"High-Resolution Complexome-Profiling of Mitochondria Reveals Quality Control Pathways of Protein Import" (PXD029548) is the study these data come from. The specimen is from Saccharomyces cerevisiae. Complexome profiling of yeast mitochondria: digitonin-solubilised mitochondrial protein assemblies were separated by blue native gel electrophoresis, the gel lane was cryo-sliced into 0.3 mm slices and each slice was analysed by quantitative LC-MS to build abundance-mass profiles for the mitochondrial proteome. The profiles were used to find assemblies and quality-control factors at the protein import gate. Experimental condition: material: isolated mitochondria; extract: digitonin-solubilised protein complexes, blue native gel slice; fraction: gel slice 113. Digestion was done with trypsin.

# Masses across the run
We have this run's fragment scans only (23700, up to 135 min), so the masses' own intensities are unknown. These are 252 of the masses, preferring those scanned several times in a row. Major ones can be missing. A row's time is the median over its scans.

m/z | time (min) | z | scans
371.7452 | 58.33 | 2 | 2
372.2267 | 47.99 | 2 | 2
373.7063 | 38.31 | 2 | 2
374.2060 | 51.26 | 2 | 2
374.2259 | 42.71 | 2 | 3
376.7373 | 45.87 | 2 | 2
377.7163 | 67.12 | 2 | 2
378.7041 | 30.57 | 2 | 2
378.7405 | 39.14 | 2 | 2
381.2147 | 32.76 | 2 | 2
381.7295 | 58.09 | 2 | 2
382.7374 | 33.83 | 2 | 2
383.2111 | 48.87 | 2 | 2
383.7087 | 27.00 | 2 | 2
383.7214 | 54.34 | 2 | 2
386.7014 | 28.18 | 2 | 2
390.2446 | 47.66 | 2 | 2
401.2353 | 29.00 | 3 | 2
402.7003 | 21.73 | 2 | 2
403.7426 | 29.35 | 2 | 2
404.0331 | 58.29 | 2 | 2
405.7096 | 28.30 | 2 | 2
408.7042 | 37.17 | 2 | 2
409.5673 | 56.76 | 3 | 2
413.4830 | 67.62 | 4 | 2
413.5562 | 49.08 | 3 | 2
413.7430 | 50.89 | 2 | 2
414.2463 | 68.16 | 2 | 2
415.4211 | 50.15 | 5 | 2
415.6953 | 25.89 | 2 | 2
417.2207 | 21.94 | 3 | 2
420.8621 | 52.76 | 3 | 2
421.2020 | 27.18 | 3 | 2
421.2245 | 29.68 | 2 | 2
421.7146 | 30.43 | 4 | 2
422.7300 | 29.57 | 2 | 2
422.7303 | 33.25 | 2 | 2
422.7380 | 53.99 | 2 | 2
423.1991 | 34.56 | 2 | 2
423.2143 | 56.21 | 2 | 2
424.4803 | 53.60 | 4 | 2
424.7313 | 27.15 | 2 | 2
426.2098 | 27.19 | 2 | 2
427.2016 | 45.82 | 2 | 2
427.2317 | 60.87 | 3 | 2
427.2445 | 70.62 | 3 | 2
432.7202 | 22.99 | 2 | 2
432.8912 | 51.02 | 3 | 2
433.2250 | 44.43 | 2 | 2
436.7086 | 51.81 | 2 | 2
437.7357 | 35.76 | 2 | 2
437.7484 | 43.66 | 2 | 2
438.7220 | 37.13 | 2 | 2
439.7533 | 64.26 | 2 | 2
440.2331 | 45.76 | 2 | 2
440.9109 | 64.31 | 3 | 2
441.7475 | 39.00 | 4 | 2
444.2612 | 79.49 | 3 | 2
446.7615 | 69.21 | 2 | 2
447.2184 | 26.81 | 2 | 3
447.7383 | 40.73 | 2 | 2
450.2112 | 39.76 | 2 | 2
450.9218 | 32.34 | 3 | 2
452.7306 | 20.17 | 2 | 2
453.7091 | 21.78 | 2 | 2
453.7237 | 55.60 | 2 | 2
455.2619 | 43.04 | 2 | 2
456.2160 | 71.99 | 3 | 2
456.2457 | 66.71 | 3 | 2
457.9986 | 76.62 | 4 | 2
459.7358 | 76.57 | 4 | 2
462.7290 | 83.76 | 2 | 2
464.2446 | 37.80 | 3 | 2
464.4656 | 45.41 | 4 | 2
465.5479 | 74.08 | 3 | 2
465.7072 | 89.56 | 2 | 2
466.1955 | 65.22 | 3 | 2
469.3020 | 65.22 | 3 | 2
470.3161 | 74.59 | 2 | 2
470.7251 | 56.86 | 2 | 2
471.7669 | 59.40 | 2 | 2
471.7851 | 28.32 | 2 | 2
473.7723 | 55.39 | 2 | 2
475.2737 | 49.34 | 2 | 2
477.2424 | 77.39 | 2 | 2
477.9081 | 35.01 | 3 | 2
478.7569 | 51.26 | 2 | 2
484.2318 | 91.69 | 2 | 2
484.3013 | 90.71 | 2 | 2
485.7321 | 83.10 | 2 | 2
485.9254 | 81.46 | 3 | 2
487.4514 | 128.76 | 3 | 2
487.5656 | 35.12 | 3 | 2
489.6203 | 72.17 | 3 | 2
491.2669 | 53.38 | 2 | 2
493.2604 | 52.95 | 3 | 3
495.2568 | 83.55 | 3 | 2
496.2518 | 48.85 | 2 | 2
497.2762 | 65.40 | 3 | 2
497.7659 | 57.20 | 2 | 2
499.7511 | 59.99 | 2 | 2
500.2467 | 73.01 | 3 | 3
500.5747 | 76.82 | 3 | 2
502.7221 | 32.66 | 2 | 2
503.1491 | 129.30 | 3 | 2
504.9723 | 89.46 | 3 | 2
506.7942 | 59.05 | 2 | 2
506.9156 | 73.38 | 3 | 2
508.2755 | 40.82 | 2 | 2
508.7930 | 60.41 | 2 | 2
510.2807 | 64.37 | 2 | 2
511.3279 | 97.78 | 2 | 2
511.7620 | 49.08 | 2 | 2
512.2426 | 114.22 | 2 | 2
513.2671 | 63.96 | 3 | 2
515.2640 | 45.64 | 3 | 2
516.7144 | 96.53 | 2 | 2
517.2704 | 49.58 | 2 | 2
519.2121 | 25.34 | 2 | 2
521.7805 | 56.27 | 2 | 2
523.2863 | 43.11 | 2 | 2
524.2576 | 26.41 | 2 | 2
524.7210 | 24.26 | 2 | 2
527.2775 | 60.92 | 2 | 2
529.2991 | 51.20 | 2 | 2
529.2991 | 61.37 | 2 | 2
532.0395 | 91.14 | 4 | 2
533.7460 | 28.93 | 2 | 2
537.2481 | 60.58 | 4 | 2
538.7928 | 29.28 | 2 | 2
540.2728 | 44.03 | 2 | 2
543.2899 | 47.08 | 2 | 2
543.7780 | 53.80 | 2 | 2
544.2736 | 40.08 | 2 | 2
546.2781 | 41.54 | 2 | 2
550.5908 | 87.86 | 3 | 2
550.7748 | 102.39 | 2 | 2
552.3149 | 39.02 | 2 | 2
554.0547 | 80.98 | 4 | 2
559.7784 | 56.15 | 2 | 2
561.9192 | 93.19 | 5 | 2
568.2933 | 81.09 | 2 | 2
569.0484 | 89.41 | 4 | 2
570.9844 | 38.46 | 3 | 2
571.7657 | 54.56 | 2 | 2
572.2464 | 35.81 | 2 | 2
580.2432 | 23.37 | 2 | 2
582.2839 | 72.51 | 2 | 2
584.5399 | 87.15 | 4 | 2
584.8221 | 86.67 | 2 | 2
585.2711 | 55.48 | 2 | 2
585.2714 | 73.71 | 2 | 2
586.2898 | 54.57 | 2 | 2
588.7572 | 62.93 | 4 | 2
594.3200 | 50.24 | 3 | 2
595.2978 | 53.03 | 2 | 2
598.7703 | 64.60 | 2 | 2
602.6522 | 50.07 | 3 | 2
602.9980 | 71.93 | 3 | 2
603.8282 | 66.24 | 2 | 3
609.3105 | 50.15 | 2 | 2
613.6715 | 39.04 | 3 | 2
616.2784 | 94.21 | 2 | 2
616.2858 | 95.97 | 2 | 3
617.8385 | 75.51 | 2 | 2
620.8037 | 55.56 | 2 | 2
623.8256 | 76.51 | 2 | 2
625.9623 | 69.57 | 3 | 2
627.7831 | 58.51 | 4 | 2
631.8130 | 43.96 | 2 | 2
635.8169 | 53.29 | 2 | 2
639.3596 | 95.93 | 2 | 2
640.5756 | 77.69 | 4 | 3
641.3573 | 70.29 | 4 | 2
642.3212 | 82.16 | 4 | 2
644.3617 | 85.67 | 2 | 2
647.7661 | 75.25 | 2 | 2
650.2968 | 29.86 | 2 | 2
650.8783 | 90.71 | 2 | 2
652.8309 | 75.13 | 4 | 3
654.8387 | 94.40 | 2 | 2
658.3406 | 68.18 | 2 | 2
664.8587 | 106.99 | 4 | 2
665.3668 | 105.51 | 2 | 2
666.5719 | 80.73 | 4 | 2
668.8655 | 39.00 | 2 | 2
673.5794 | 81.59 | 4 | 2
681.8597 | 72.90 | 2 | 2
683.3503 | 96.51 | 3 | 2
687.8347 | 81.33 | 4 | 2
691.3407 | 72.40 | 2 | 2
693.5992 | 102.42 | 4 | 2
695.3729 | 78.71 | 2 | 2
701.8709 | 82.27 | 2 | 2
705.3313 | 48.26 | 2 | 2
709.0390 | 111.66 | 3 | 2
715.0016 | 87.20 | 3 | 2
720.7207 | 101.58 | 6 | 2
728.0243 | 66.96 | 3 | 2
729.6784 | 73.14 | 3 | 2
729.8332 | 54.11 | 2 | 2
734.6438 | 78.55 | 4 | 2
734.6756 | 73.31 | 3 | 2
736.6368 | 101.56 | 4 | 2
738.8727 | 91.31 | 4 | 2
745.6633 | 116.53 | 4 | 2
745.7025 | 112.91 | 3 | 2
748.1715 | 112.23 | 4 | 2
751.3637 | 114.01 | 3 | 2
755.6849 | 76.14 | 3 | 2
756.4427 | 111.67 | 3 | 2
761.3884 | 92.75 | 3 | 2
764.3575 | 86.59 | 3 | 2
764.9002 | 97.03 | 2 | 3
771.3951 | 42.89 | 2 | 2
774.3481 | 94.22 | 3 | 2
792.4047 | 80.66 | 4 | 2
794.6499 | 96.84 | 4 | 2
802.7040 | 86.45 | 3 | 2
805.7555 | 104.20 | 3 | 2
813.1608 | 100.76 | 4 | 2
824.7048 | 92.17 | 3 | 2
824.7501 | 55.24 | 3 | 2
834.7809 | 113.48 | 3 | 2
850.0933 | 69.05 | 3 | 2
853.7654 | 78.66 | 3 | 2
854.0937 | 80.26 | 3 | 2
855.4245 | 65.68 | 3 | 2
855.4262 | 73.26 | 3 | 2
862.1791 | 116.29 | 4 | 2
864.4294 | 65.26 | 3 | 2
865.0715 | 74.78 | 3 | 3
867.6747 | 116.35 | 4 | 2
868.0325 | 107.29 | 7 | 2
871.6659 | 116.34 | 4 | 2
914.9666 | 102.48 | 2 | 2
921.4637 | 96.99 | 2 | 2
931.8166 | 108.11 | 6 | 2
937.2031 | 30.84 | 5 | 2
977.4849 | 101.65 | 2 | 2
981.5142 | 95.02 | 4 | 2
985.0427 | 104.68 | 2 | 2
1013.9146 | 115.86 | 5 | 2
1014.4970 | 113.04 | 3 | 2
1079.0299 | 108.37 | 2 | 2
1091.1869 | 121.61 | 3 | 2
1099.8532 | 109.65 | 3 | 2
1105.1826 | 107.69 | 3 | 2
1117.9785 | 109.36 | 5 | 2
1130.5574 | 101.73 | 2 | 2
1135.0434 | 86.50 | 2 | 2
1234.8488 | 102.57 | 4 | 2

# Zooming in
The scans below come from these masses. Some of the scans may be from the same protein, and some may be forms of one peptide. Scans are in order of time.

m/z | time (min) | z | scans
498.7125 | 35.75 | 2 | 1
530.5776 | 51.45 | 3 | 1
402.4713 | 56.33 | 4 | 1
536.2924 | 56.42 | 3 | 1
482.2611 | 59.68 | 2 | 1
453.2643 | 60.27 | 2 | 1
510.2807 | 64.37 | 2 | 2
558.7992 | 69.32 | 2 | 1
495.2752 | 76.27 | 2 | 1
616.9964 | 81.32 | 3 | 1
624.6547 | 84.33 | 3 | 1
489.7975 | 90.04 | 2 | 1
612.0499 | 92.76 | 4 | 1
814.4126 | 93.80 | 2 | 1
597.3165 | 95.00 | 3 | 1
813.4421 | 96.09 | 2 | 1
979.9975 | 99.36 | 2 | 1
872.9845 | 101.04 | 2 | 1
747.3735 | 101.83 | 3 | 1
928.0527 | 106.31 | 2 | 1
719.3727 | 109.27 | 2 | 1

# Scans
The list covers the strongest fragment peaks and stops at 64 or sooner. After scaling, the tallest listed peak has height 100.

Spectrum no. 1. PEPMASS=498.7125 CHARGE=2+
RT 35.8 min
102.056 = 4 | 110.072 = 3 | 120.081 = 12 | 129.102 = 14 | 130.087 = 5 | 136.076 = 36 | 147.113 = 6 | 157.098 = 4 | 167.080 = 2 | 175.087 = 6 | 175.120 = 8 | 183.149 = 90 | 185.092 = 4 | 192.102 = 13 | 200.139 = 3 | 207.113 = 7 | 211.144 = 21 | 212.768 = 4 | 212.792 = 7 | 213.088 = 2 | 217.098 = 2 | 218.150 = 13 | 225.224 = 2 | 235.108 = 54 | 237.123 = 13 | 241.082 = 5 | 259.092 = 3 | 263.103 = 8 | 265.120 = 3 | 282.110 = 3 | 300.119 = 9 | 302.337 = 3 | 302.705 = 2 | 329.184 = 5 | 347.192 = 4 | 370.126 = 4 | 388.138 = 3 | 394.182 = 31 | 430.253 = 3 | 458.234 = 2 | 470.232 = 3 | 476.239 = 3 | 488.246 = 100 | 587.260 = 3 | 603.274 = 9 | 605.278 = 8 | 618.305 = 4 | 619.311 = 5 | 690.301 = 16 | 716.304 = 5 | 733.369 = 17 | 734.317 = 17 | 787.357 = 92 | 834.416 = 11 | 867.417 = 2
Marked peaks: y1 +K 147.11; y2 +A 218.15; y3 +E 347.19; y4 +E 476.24; y5 +E 605.28; y6 +E 734.32; b2 +DF 263.10; y1-H2O 129.10; y1-NH3 130.09; y2-H2O 200.14; y3-H2O 329.18; y6-H2O 716.30; a2 235.11; internal EEE-H2O 370.13; internal EEE 388.14; immonium E 102.06; immonium F 120.08
Suggested sequence: DFEEEEAK (almost certain)

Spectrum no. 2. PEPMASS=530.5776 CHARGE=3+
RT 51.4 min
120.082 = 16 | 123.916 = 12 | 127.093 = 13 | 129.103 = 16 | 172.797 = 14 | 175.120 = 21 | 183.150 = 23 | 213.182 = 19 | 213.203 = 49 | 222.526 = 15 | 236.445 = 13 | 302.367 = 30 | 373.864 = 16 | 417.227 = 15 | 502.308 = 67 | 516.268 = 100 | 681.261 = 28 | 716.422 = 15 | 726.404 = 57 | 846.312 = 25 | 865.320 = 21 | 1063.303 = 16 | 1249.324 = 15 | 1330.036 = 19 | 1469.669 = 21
Marked peaks: y1 +R 175.12; y4 +GFH 516.27; y6 +PI 726.40; b7-H2O 846.31; immonium F 120.08
Suggested sequence: EFSHESM[Oxidation]PIGFHR (highly likely)

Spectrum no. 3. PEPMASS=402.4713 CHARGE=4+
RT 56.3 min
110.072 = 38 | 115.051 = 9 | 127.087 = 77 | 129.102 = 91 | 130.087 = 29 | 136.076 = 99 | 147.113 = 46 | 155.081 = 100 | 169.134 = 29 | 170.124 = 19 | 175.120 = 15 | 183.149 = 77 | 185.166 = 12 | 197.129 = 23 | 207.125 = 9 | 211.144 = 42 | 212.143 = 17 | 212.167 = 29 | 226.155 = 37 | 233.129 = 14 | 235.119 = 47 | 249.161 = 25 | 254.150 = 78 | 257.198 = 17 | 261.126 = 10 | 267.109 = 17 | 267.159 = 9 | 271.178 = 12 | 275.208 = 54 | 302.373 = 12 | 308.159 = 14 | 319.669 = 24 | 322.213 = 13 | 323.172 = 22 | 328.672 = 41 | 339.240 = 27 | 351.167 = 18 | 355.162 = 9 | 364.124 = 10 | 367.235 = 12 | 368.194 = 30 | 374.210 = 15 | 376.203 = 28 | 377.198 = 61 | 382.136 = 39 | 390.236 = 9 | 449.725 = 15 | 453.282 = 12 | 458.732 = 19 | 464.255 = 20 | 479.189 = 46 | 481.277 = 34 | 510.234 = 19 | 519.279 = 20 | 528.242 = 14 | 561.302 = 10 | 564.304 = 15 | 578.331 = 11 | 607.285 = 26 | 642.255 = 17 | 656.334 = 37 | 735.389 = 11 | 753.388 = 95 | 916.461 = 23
Marked peaks: y1 +K 147.11; y2 +K 275.21; y3 +D 390.24; y4 +E 519.28; y5 +H 656.33; y5^2 328.67; y6 +P 753.39; y6^2 377.20; y7 +Y 916.46; y7^2 458.73; y9^3 +PL 376.20; b2 +GP 155.08; b3 +V 254.15; b4 +I 367.24; b5 +N 481.28; b6 +P 578.33; y1-H2O 129.10; y1-NH3 130.09; y2-H2O 257.20; y5-H2O^2 319.67; y6-H2O 735.39; y6-H2O^2 368.19; y7-H2O^2 449.73; b5-NH3 464.26; b6-NH3 561.30; a2 127.09; a3 226.16; a4 339.24; a5 453.28; internal PV-CO 169.13; internal PL-CO 183.15; internal PV 197.13; internal PH-CO 207.13; internal PL 211.14; internal YP-CO 233.13; internal PH 235.12; internal YP 261.13; internal HE 267.11; internal HED-H2O 364.12; internal PLY 374.21; internal HED 382.14; internal PHED 479.19; internal HEDK 510.23; internal PHEDK 607.29; immonium H 110.07; immonium Y 136.08
Suggested sequence: GPVINPLYPHEDKK (almost certain)

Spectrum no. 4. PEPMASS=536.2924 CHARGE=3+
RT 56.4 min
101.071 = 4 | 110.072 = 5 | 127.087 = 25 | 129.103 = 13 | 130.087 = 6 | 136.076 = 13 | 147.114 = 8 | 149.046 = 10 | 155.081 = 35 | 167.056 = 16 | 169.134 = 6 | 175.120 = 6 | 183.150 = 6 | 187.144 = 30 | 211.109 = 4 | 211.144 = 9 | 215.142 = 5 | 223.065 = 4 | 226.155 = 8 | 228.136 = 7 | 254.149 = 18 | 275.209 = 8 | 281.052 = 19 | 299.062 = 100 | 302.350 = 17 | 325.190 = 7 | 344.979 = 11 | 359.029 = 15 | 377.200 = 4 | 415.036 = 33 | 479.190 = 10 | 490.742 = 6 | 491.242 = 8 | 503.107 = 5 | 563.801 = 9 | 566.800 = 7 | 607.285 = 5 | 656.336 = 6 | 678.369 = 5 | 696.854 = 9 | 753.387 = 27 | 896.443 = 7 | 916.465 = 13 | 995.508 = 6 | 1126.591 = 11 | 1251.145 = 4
Same neutral mass as scan 3, at another charge and at about the same time. Recurring here: scan 3's b2, b3, y1, y2, y5, y6, y6^2 and y7.
Marked peaks: y1 +K 147.11; y2 +K 275.21; y5 +HED 656.34; y6 +P 753.39; y6^2 377.20; y7 +Y 916.47; y9 +PL 1126.59; y9^2 563.80; b2 +GP 155.08; b3 +V 254.15; y1-H2O 129.10; y1-NH3 130.09; a2 127.09; a3 226.16; internal INP 325.19; internal PHED 479.19; internal PHEDK 607.29; immonium H 110.07; immonium Y 136.08
Suggested sequence: GPVINPLYPHEDKK (almost certain)

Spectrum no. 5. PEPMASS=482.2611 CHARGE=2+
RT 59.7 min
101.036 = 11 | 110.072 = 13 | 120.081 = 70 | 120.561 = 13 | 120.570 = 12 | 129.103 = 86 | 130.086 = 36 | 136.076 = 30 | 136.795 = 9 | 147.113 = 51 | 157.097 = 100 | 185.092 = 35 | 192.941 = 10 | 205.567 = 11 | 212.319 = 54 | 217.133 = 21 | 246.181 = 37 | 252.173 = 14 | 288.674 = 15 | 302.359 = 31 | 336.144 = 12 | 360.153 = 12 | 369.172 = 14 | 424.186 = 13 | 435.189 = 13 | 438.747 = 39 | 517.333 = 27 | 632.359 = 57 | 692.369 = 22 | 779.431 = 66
Marked peaks: y1 +K 147.11; y2 +V 246.18; y5 +ATV 517.33; y6 +D 632.36; y7 +F 779.43; y8^2 +P 438.75; b2 +SP 185.09; y1-H2O 129.10; y1-NH3 130.09; a2 157.10; internal PFD 360.15; internal FDAT 435.19; immonium F 120.08
Suggested sequence: SPFDATVVK (almost certain)

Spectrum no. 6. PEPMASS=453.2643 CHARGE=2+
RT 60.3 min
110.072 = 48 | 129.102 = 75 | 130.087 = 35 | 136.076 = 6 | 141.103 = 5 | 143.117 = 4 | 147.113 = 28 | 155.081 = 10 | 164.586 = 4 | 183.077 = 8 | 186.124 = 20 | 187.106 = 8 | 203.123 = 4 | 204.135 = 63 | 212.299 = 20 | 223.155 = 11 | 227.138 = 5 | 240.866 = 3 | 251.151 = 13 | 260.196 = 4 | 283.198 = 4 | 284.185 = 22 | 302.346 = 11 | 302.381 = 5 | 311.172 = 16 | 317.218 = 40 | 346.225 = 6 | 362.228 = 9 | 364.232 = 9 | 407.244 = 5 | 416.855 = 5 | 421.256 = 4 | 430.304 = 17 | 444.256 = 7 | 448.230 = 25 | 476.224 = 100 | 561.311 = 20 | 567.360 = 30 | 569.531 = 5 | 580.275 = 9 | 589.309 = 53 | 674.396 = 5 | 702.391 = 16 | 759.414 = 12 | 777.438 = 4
Marked peaks: y1 +K 147.11; y2 +G 204.14; y3 +L 317.22; y4 +I 430.30; y5 +H 567.36; y5^2 284.19; y7^2 +GV 362.23; b2 +[Gln->pyro-Glu]-QA 183.08; b5 +GVH 476.22; b6 +I 589.31; b7 +L 702.39; b8 +G 759.41; y1-H2O 129.10; y1-NH3 130.09; y2-H2O 186.12; y2-NH3 187.11; a2 155.08; a5 448.23; a6 561.31; a7 674.40; precursor-H2O^2 444.26; internal HI-CO 223.16; internal HI 251.15; internal HIL 364.23; internal HILG 421.26; immonium H 110.07
Suggested sequence: [Gln->pyro-Glu]-QAGVHILGK (almost certain)

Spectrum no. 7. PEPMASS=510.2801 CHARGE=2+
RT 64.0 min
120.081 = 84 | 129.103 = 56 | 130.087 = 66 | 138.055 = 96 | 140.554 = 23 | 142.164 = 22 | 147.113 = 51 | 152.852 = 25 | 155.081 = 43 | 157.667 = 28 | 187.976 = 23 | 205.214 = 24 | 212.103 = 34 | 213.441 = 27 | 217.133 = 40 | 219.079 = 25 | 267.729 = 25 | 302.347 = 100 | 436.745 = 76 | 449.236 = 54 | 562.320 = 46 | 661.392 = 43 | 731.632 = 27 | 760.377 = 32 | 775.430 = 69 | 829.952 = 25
Marked peaks: y1 +K 147.11; y4 +TNS 449.24; y5 +L 562.32; y6 +V 661.39; y7 +N 775.43; y8^2 +P 436.75; y1-H2O 129.10; y1-NH3 130.09; a2 217.13; internal PN 212.10; immonium F 120.08
Suggested sequence: FPNVLTNSK (almost certain)

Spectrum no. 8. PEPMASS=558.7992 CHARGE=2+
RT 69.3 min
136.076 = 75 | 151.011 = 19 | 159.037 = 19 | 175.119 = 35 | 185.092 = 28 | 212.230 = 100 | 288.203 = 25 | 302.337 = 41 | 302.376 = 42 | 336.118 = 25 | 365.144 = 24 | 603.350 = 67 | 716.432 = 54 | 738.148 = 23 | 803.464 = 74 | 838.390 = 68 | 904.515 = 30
Marked peaks: y1 +R 175.12; y2 +L 288.20; y5 +SVE 603.35; y6 +L 716.43; y7 +S 803.46; y8 +T 904.52; a2 185.09
Suggested sequence: DPTSLSVELR (almost certain)

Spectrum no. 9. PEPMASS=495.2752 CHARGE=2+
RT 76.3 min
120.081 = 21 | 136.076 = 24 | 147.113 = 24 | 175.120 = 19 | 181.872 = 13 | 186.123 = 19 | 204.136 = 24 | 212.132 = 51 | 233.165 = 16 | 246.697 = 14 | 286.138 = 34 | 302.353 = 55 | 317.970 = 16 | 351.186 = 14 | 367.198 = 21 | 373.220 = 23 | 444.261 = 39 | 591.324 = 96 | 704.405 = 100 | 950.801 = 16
Marked peaks: y1 +R 175.12; y3 +PT 373.22; y4 +A 444.26; y5 +F 591.32; y6 +L 704.41; b3 +DGI 286.14; immonium F 120.08
Suggested sequence: DGILFAPTR (almost certain)

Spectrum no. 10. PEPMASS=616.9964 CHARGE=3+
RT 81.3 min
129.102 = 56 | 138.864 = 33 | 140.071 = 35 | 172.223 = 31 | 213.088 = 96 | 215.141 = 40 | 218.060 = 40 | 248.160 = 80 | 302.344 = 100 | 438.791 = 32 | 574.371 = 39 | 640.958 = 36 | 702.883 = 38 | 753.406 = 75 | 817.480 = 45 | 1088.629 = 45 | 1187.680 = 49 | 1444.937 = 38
Marked peaks: y2 +TK 248.16; y7 817.48; y10 +ASI 1088.63; y11 +V 1187.68; y13^2 +GC[Carbamidomethyl] 702.88; y14^2 +T 753.41; y1-H2O 129.10; b2-H2O 213.09; internal TL 215.14; internal GC[Carbamidomethyl] 218.06
Suggested sequence: ETLTGC[Carbamidomethyl]VASIKDNIVTK (highly likely)

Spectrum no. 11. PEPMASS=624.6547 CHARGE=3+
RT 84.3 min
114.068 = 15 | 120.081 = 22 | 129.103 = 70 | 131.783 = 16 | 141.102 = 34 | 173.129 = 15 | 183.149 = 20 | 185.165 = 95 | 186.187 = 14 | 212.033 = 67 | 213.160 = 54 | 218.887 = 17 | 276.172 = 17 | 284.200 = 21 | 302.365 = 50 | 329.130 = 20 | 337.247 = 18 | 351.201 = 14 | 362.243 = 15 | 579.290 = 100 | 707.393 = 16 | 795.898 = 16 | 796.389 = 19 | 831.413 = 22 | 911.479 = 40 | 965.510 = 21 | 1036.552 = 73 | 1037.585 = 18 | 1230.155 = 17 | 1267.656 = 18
Marked peaks: y5 579.29; y6 +K 707.39; y8 +GF 911.48; y14^2 795.90; y15^2 +A 831.41; a2 183.15; internal PAC[Carbamidomethyl] 329.13; immonium F 120.08
Suggested sequence: LPAC[Carbamidomethyl]YGSVLGFKPSYGR (highly likely)

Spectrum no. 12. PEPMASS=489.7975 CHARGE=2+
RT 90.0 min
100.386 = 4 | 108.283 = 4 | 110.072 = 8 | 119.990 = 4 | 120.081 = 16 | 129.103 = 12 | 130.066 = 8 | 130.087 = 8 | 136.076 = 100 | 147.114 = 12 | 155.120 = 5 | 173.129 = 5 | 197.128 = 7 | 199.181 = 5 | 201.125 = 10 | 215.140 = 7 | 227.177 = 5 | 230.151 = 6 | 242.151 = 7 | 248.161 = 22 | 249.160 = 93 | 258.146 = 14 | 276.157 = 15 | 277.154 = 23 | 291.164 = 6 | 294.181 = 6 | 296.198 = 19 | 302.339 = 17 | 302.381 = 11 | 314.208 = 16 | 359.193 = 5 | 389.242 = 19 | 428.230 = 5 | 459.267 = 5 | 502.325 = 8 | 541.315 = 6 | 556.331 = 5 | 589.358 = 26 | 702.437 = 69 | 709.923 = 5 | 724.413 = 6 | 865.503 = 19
Marked peaks: y1 +K 147.11; y2 +E 276.16; y3 +L 389.24; y4 +L 502.33; y5 +S 589.36; y6 +L 702.44; y7 +Y 865.50; b2 +LY 277.15; y1-H2O 129.10; y1-NH3 130.09; y2-H2O 258.15; b4-H2O 459.27; a2 249.16; internal LS-CO 173.13; internal LL-CO 199.18; internal LS 201.13; internal LL 227.18; internal LSL-H2O 296.20; internal LSL 314.21; immonium Y 136.08
Suggested sequence: LYLSLLEK (almost certain)

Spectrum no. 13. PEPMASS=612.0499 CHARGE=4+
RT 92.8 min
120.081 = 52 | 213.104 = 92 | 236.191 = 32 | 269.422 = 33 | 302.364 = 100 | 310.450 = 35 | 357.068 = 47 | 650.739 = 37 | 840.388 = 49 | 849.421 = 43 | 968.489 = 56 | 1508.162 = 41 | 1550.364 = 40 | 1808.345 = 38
Marked peaks: y6 840.39; y7 +K 968.49; b8 849.42; immonium F 120.08
Suggested sequence: IKDSFNGSDWEVVKEEMIYR (about even)

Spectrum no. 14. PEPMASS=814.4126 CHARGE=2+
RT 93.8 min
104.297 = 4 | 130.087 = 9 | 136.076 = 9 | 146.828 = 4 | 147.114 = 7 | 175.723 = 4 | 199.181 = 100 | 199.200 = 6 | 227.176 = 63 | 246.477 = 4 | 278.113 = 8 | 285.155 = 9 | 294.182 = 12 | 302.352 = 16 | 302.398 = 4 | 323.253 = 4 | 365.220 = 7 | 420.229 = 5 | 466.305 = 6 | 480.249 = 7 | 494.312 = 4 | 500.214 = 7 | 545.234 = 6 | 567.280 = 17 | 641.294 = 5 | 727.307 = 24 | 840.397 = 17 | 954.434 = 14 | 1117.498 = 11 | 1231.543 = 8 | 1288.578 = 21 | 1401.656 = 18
Marked peaks: y1 +K 147.11; y2 +F 294.18; y3 +A 365.22; y4 +D 480.25; y5 +S 567.28; y6 +C[Carbamidomethyl] 727.31; y7 +L 840.40; y8 +N 954.43; y9 +Y 1117.50; y10 +N 1231.54; y11 +G 1288.58; y12 +L 1401.66; b2 +II 227.18; y1-NH3 130.09; a2 199.18; internal NY 278.11; internal LGN 285.16; immonium Y 136.08
Suggested sequence: IILGNYNLC[Carbamidomethyl]SDAFK (almost certain)

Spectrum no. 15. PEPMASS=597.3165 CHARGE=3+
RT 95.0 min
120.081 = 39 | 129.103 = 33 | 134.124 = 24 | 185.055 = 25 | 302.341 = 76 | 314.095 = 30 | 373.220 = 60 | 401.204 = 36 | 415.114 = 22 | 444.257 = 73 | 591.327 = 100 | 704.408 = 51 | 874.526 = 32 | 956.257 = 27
Compared with scan 9, this peptide measures about 800.39 Da heavier. Recurring here: scan 9's y3, y4, y5 and y6.
Marked peaks: y3 +PTR 373.22; y4 +A 444.26; y5 +F 591.33; y6 +L 704.41; b7^2 401.20; b2-H2O 185.06; b3-H2O 314.10; immonium F 120.08
Suggested sequence: DSELDIKDGILFAPTR (highly likely)

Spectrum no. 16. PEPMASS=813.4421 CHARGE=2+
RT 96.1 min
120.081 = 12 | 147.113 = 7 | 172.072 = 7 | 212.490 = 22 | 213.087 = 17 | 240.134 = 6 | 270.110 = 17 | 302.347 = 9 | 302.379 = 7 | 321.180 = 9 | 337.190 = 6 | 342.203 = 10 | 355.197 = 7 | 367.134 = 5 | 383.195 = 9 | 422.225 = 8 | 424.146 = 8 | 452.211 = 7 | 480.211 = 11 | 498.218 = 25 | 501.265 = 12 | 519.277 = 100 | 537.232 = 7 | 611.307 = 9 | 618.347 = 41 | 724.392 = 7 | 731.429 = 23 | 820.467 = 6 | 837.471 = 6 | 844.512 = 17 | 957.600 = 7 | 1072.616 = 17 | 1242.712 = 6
Marked peaks: y1 +K 147.11; y3 +SS 321.18; y4 +T 422.23; y5 +P 519.28; y6 +V 618.35; y7 +I 731.43; y8 +L 844.51; y9 +L 957.60; y10 +D 1072.62; y12 +GL 1242.71; b2 +GN 172.07; y5-H2O 501.27; b5-NH3 424.15; b6-NH3 537.23; internal PD 213.09; internal PDG 270.11; internal LDL 342.20; internal PDGL 383.20; internal PDGLD 498.22; internal PDGLDL 611.31
Suggested sequence: GNPDGLDLLIVPTSSK (about even) or GNPDGLDILIVPTSSK (about even)
The sequence fits with Ile and with Leu.

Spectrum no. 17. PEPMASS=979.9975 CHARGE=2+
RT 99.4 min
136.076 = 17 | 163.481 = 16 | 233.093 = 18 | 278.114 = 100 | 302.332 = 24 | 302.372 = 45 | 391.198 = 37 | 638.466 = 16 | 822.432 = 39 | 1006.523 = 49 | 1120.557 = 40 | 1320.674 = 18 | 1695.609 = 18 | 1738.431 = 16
Marked peaks: y7 822.43; y9 +PS 1006.52; y10 +N 1120.56; y12 +SI 1320.67; b2 +YN 278.11; b3 +I 391.20; immonium Y 136.08
Suggested sequence: YNIFTSINPSPYSITNK (highly likely)

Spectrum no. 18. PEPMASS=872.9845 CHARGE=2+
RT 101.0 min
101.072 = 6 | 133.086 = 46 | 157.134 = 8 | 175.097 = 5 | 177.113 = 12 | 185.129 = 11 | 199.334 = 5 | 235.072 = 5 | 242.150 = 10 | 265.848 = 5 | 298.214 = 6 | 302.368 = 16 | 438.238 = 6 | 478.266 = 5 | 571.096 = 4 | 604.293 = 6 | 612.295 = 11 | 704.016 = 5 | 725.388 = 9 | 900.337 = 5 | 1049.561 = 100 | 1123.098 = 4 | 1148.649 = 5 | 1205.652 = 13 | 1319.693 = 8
Marked peaks: y4 438.24; y6 +SS 612.30; y7 +L 725.39; y10 +PNI 1049.56; y11 +V 1148.65; y12 +G 1205.65; y13 +N 1319.69; b2 +AL 185.13; b3 +L 298.21; a2 157.13; internal LQ 242.15; immonium Q 101.07
Suggested sequence: ALLQNGVPNILSSSGFK (almost certain)

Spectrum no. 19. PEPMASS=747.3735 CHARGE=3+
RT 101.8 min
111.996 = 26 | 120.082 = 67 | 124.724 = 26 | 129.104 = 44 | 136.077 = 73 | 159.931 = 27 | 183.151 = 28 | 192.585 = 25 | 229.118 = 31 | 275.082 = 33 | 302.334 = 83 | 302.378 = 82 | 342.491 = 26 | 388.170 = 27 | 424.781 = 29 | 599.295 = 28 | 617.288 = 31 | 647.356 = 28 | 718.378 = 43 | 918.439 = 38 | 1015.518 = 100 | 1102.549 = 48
Marked peaks: y6 647.36; y7 +A 718.38; y10 +PAE 1015.52; y11 +S 1102.55; b2 +NC[Carbamidomethyl] 275.08; b3 +L 388.17; immonium Y 136.08
Suggested sequence: NC[Carbamidomethyl]LPIYYTLSPAEAASNLSR (highly likely)

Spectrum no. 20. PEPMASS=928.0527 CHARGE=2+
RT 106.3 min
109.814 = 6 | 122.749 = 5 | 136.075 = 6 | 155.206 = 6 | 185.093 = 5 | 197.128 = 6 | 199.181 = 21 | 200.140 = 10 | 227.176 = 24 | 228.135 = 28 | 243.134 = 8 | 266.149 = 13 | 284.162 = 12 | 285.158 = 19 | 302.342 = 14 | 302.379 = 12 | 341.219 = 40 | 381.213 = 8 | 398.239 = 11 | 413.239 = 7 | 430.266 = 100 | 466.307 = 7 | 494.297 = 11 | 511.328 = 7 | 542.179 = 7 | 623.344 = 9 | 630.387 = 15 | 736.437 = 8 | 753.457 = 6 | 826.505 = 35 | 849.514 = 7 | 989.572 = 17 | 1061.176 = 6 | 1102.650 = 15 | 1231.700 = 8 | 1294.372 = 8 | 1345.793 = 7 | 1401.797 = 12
Marked peaks: y4 430.27; y6 +SI 630.39; y8 +PV 826.51; y9 +Y 989.57; y10 +I 1102.65; y11 +E 1231.70; y13 +GL 1401.80; b2 +LI 227.18; b3 +N 341.22; b5 +LG 511.33; b7 +LE 753.46; y4-NH3 413.24; b5-NH3 494.30; b7-NH3 736.44; b8-NH3 849.51; a2 199.18; internal PS 185.09; internal PV 197.13; internal IN-CO 200.14; internal IN 228.14; internal LE 243.13; internal PVS-H2O 266.15; internal PVS 284.16; internal NLG 285.16; internal INLG 398.24; immonium Y 136.08
Suggested sequence: LINLGLEIYPVSIPSVK (almost certain)

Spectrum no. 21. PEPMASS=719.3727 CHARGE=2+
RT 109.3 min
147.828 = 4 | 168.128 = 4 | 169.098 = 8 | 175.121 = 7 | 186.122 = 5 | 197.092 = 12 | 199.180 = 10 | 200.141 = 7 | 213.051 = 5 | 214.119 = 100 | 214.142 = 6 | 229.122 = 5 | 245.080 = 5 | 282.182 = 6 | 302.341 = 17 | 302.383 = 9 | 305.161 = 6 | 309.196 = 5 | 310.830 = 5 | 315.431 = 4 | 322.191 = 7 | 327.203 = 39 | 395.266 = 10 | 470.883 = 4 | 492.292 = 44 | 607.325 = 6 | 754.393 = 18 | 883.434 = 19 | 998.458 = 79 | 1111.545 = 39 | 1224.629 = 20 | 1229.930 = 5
Marked peaks: y1 +R 175.12; y2 +F 322.19; y4 +GI 492.29; y5 +D 607.33; y6 +F 754.39; y7 +E 883.43; y8 +D 998.46; y9 +I 1111.55; y10 +L 1224.63; b2 +VN 214.12; b3 +L 327.20; y2-NH3 305.16; b2-NH3 197.09; b3-H2O 309.20; a2 186.12
Suggested sequence: VNLIDEFDGIFR (almost certain)

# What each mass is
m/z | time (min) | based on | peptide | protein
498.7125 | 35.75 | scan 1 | DFEEEEAK | HER2
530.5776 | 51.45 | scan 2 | EFSHESM[Oxidation]PIGFHR | HER2
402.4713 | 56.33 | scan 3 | GPVINPLYPHEDKK | HER2
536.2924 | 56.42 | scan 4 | GPVINPLYPHEDKK | HER2
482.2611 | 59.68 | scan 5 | SPFDATVVK | HER2
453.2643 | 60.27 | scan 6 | [Gln->pyro-Glu]-QAGVHILGK | HER2
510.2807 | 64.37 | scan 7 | FPNVLTNSK | HER2
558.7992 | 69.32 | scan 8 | DPTSLSVELR | HER2
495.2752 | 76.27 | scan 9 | DGILFAPTR | HER2
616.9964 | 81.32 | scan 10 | ETLTGC[Carbamidomethyl]VASIKDNIVTK | HER2
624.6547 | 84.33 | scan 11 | LPAC[Carbamidomethyl]YGSVLGFKPSYGR | HER2
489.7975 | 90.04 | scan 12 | LYLSLLEK | HER2
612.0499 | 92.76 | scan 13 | IKDSFNGSDWEVVKEEMIYR (uncertain) | RSM26, if the peptide is right
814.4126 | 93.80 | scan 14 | IILGNYNLC[Carbamidomethyl]SDAFK | HER2
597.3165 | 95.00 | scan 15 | DSELDIKDGILFAPTR | HER2
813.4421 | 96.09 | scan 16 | GNPDGLDLLIVPTSSK (I or L uncertain) | HER2
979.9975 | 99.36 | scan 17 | YNIFTSINPSPYSITNK | HER2
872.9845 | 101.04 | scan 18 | ALLQNGVPNILSSSGFK | RSM26
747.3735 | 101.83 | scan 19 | NC[Carbamidomethyl]LPIYYTLSPAEAASNLSR | HER2
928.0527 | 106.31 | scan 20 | LINLGLEIYPVSIPSVK | HER2
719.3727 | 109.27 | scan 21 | VNLIDEFDGIFR | HER2

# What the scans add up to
- Scans 1, 2, 3, 4, 5, 6, 7, 8, 9, 10, 11, 12, 14, 15, 16, 17, 19, 20 and 21: 18 peptides of Glutamyl-tRNA(Gln) amidotransferase subunit A, mitochondrial (HER2, Q03557). These scans cover residues 21-37, 42-58, 74-82, 86-94, 112-125, 157-173, 213-222, 242-299, 309-324, 335-348, 359-395 and 402-409 of its 464 residues.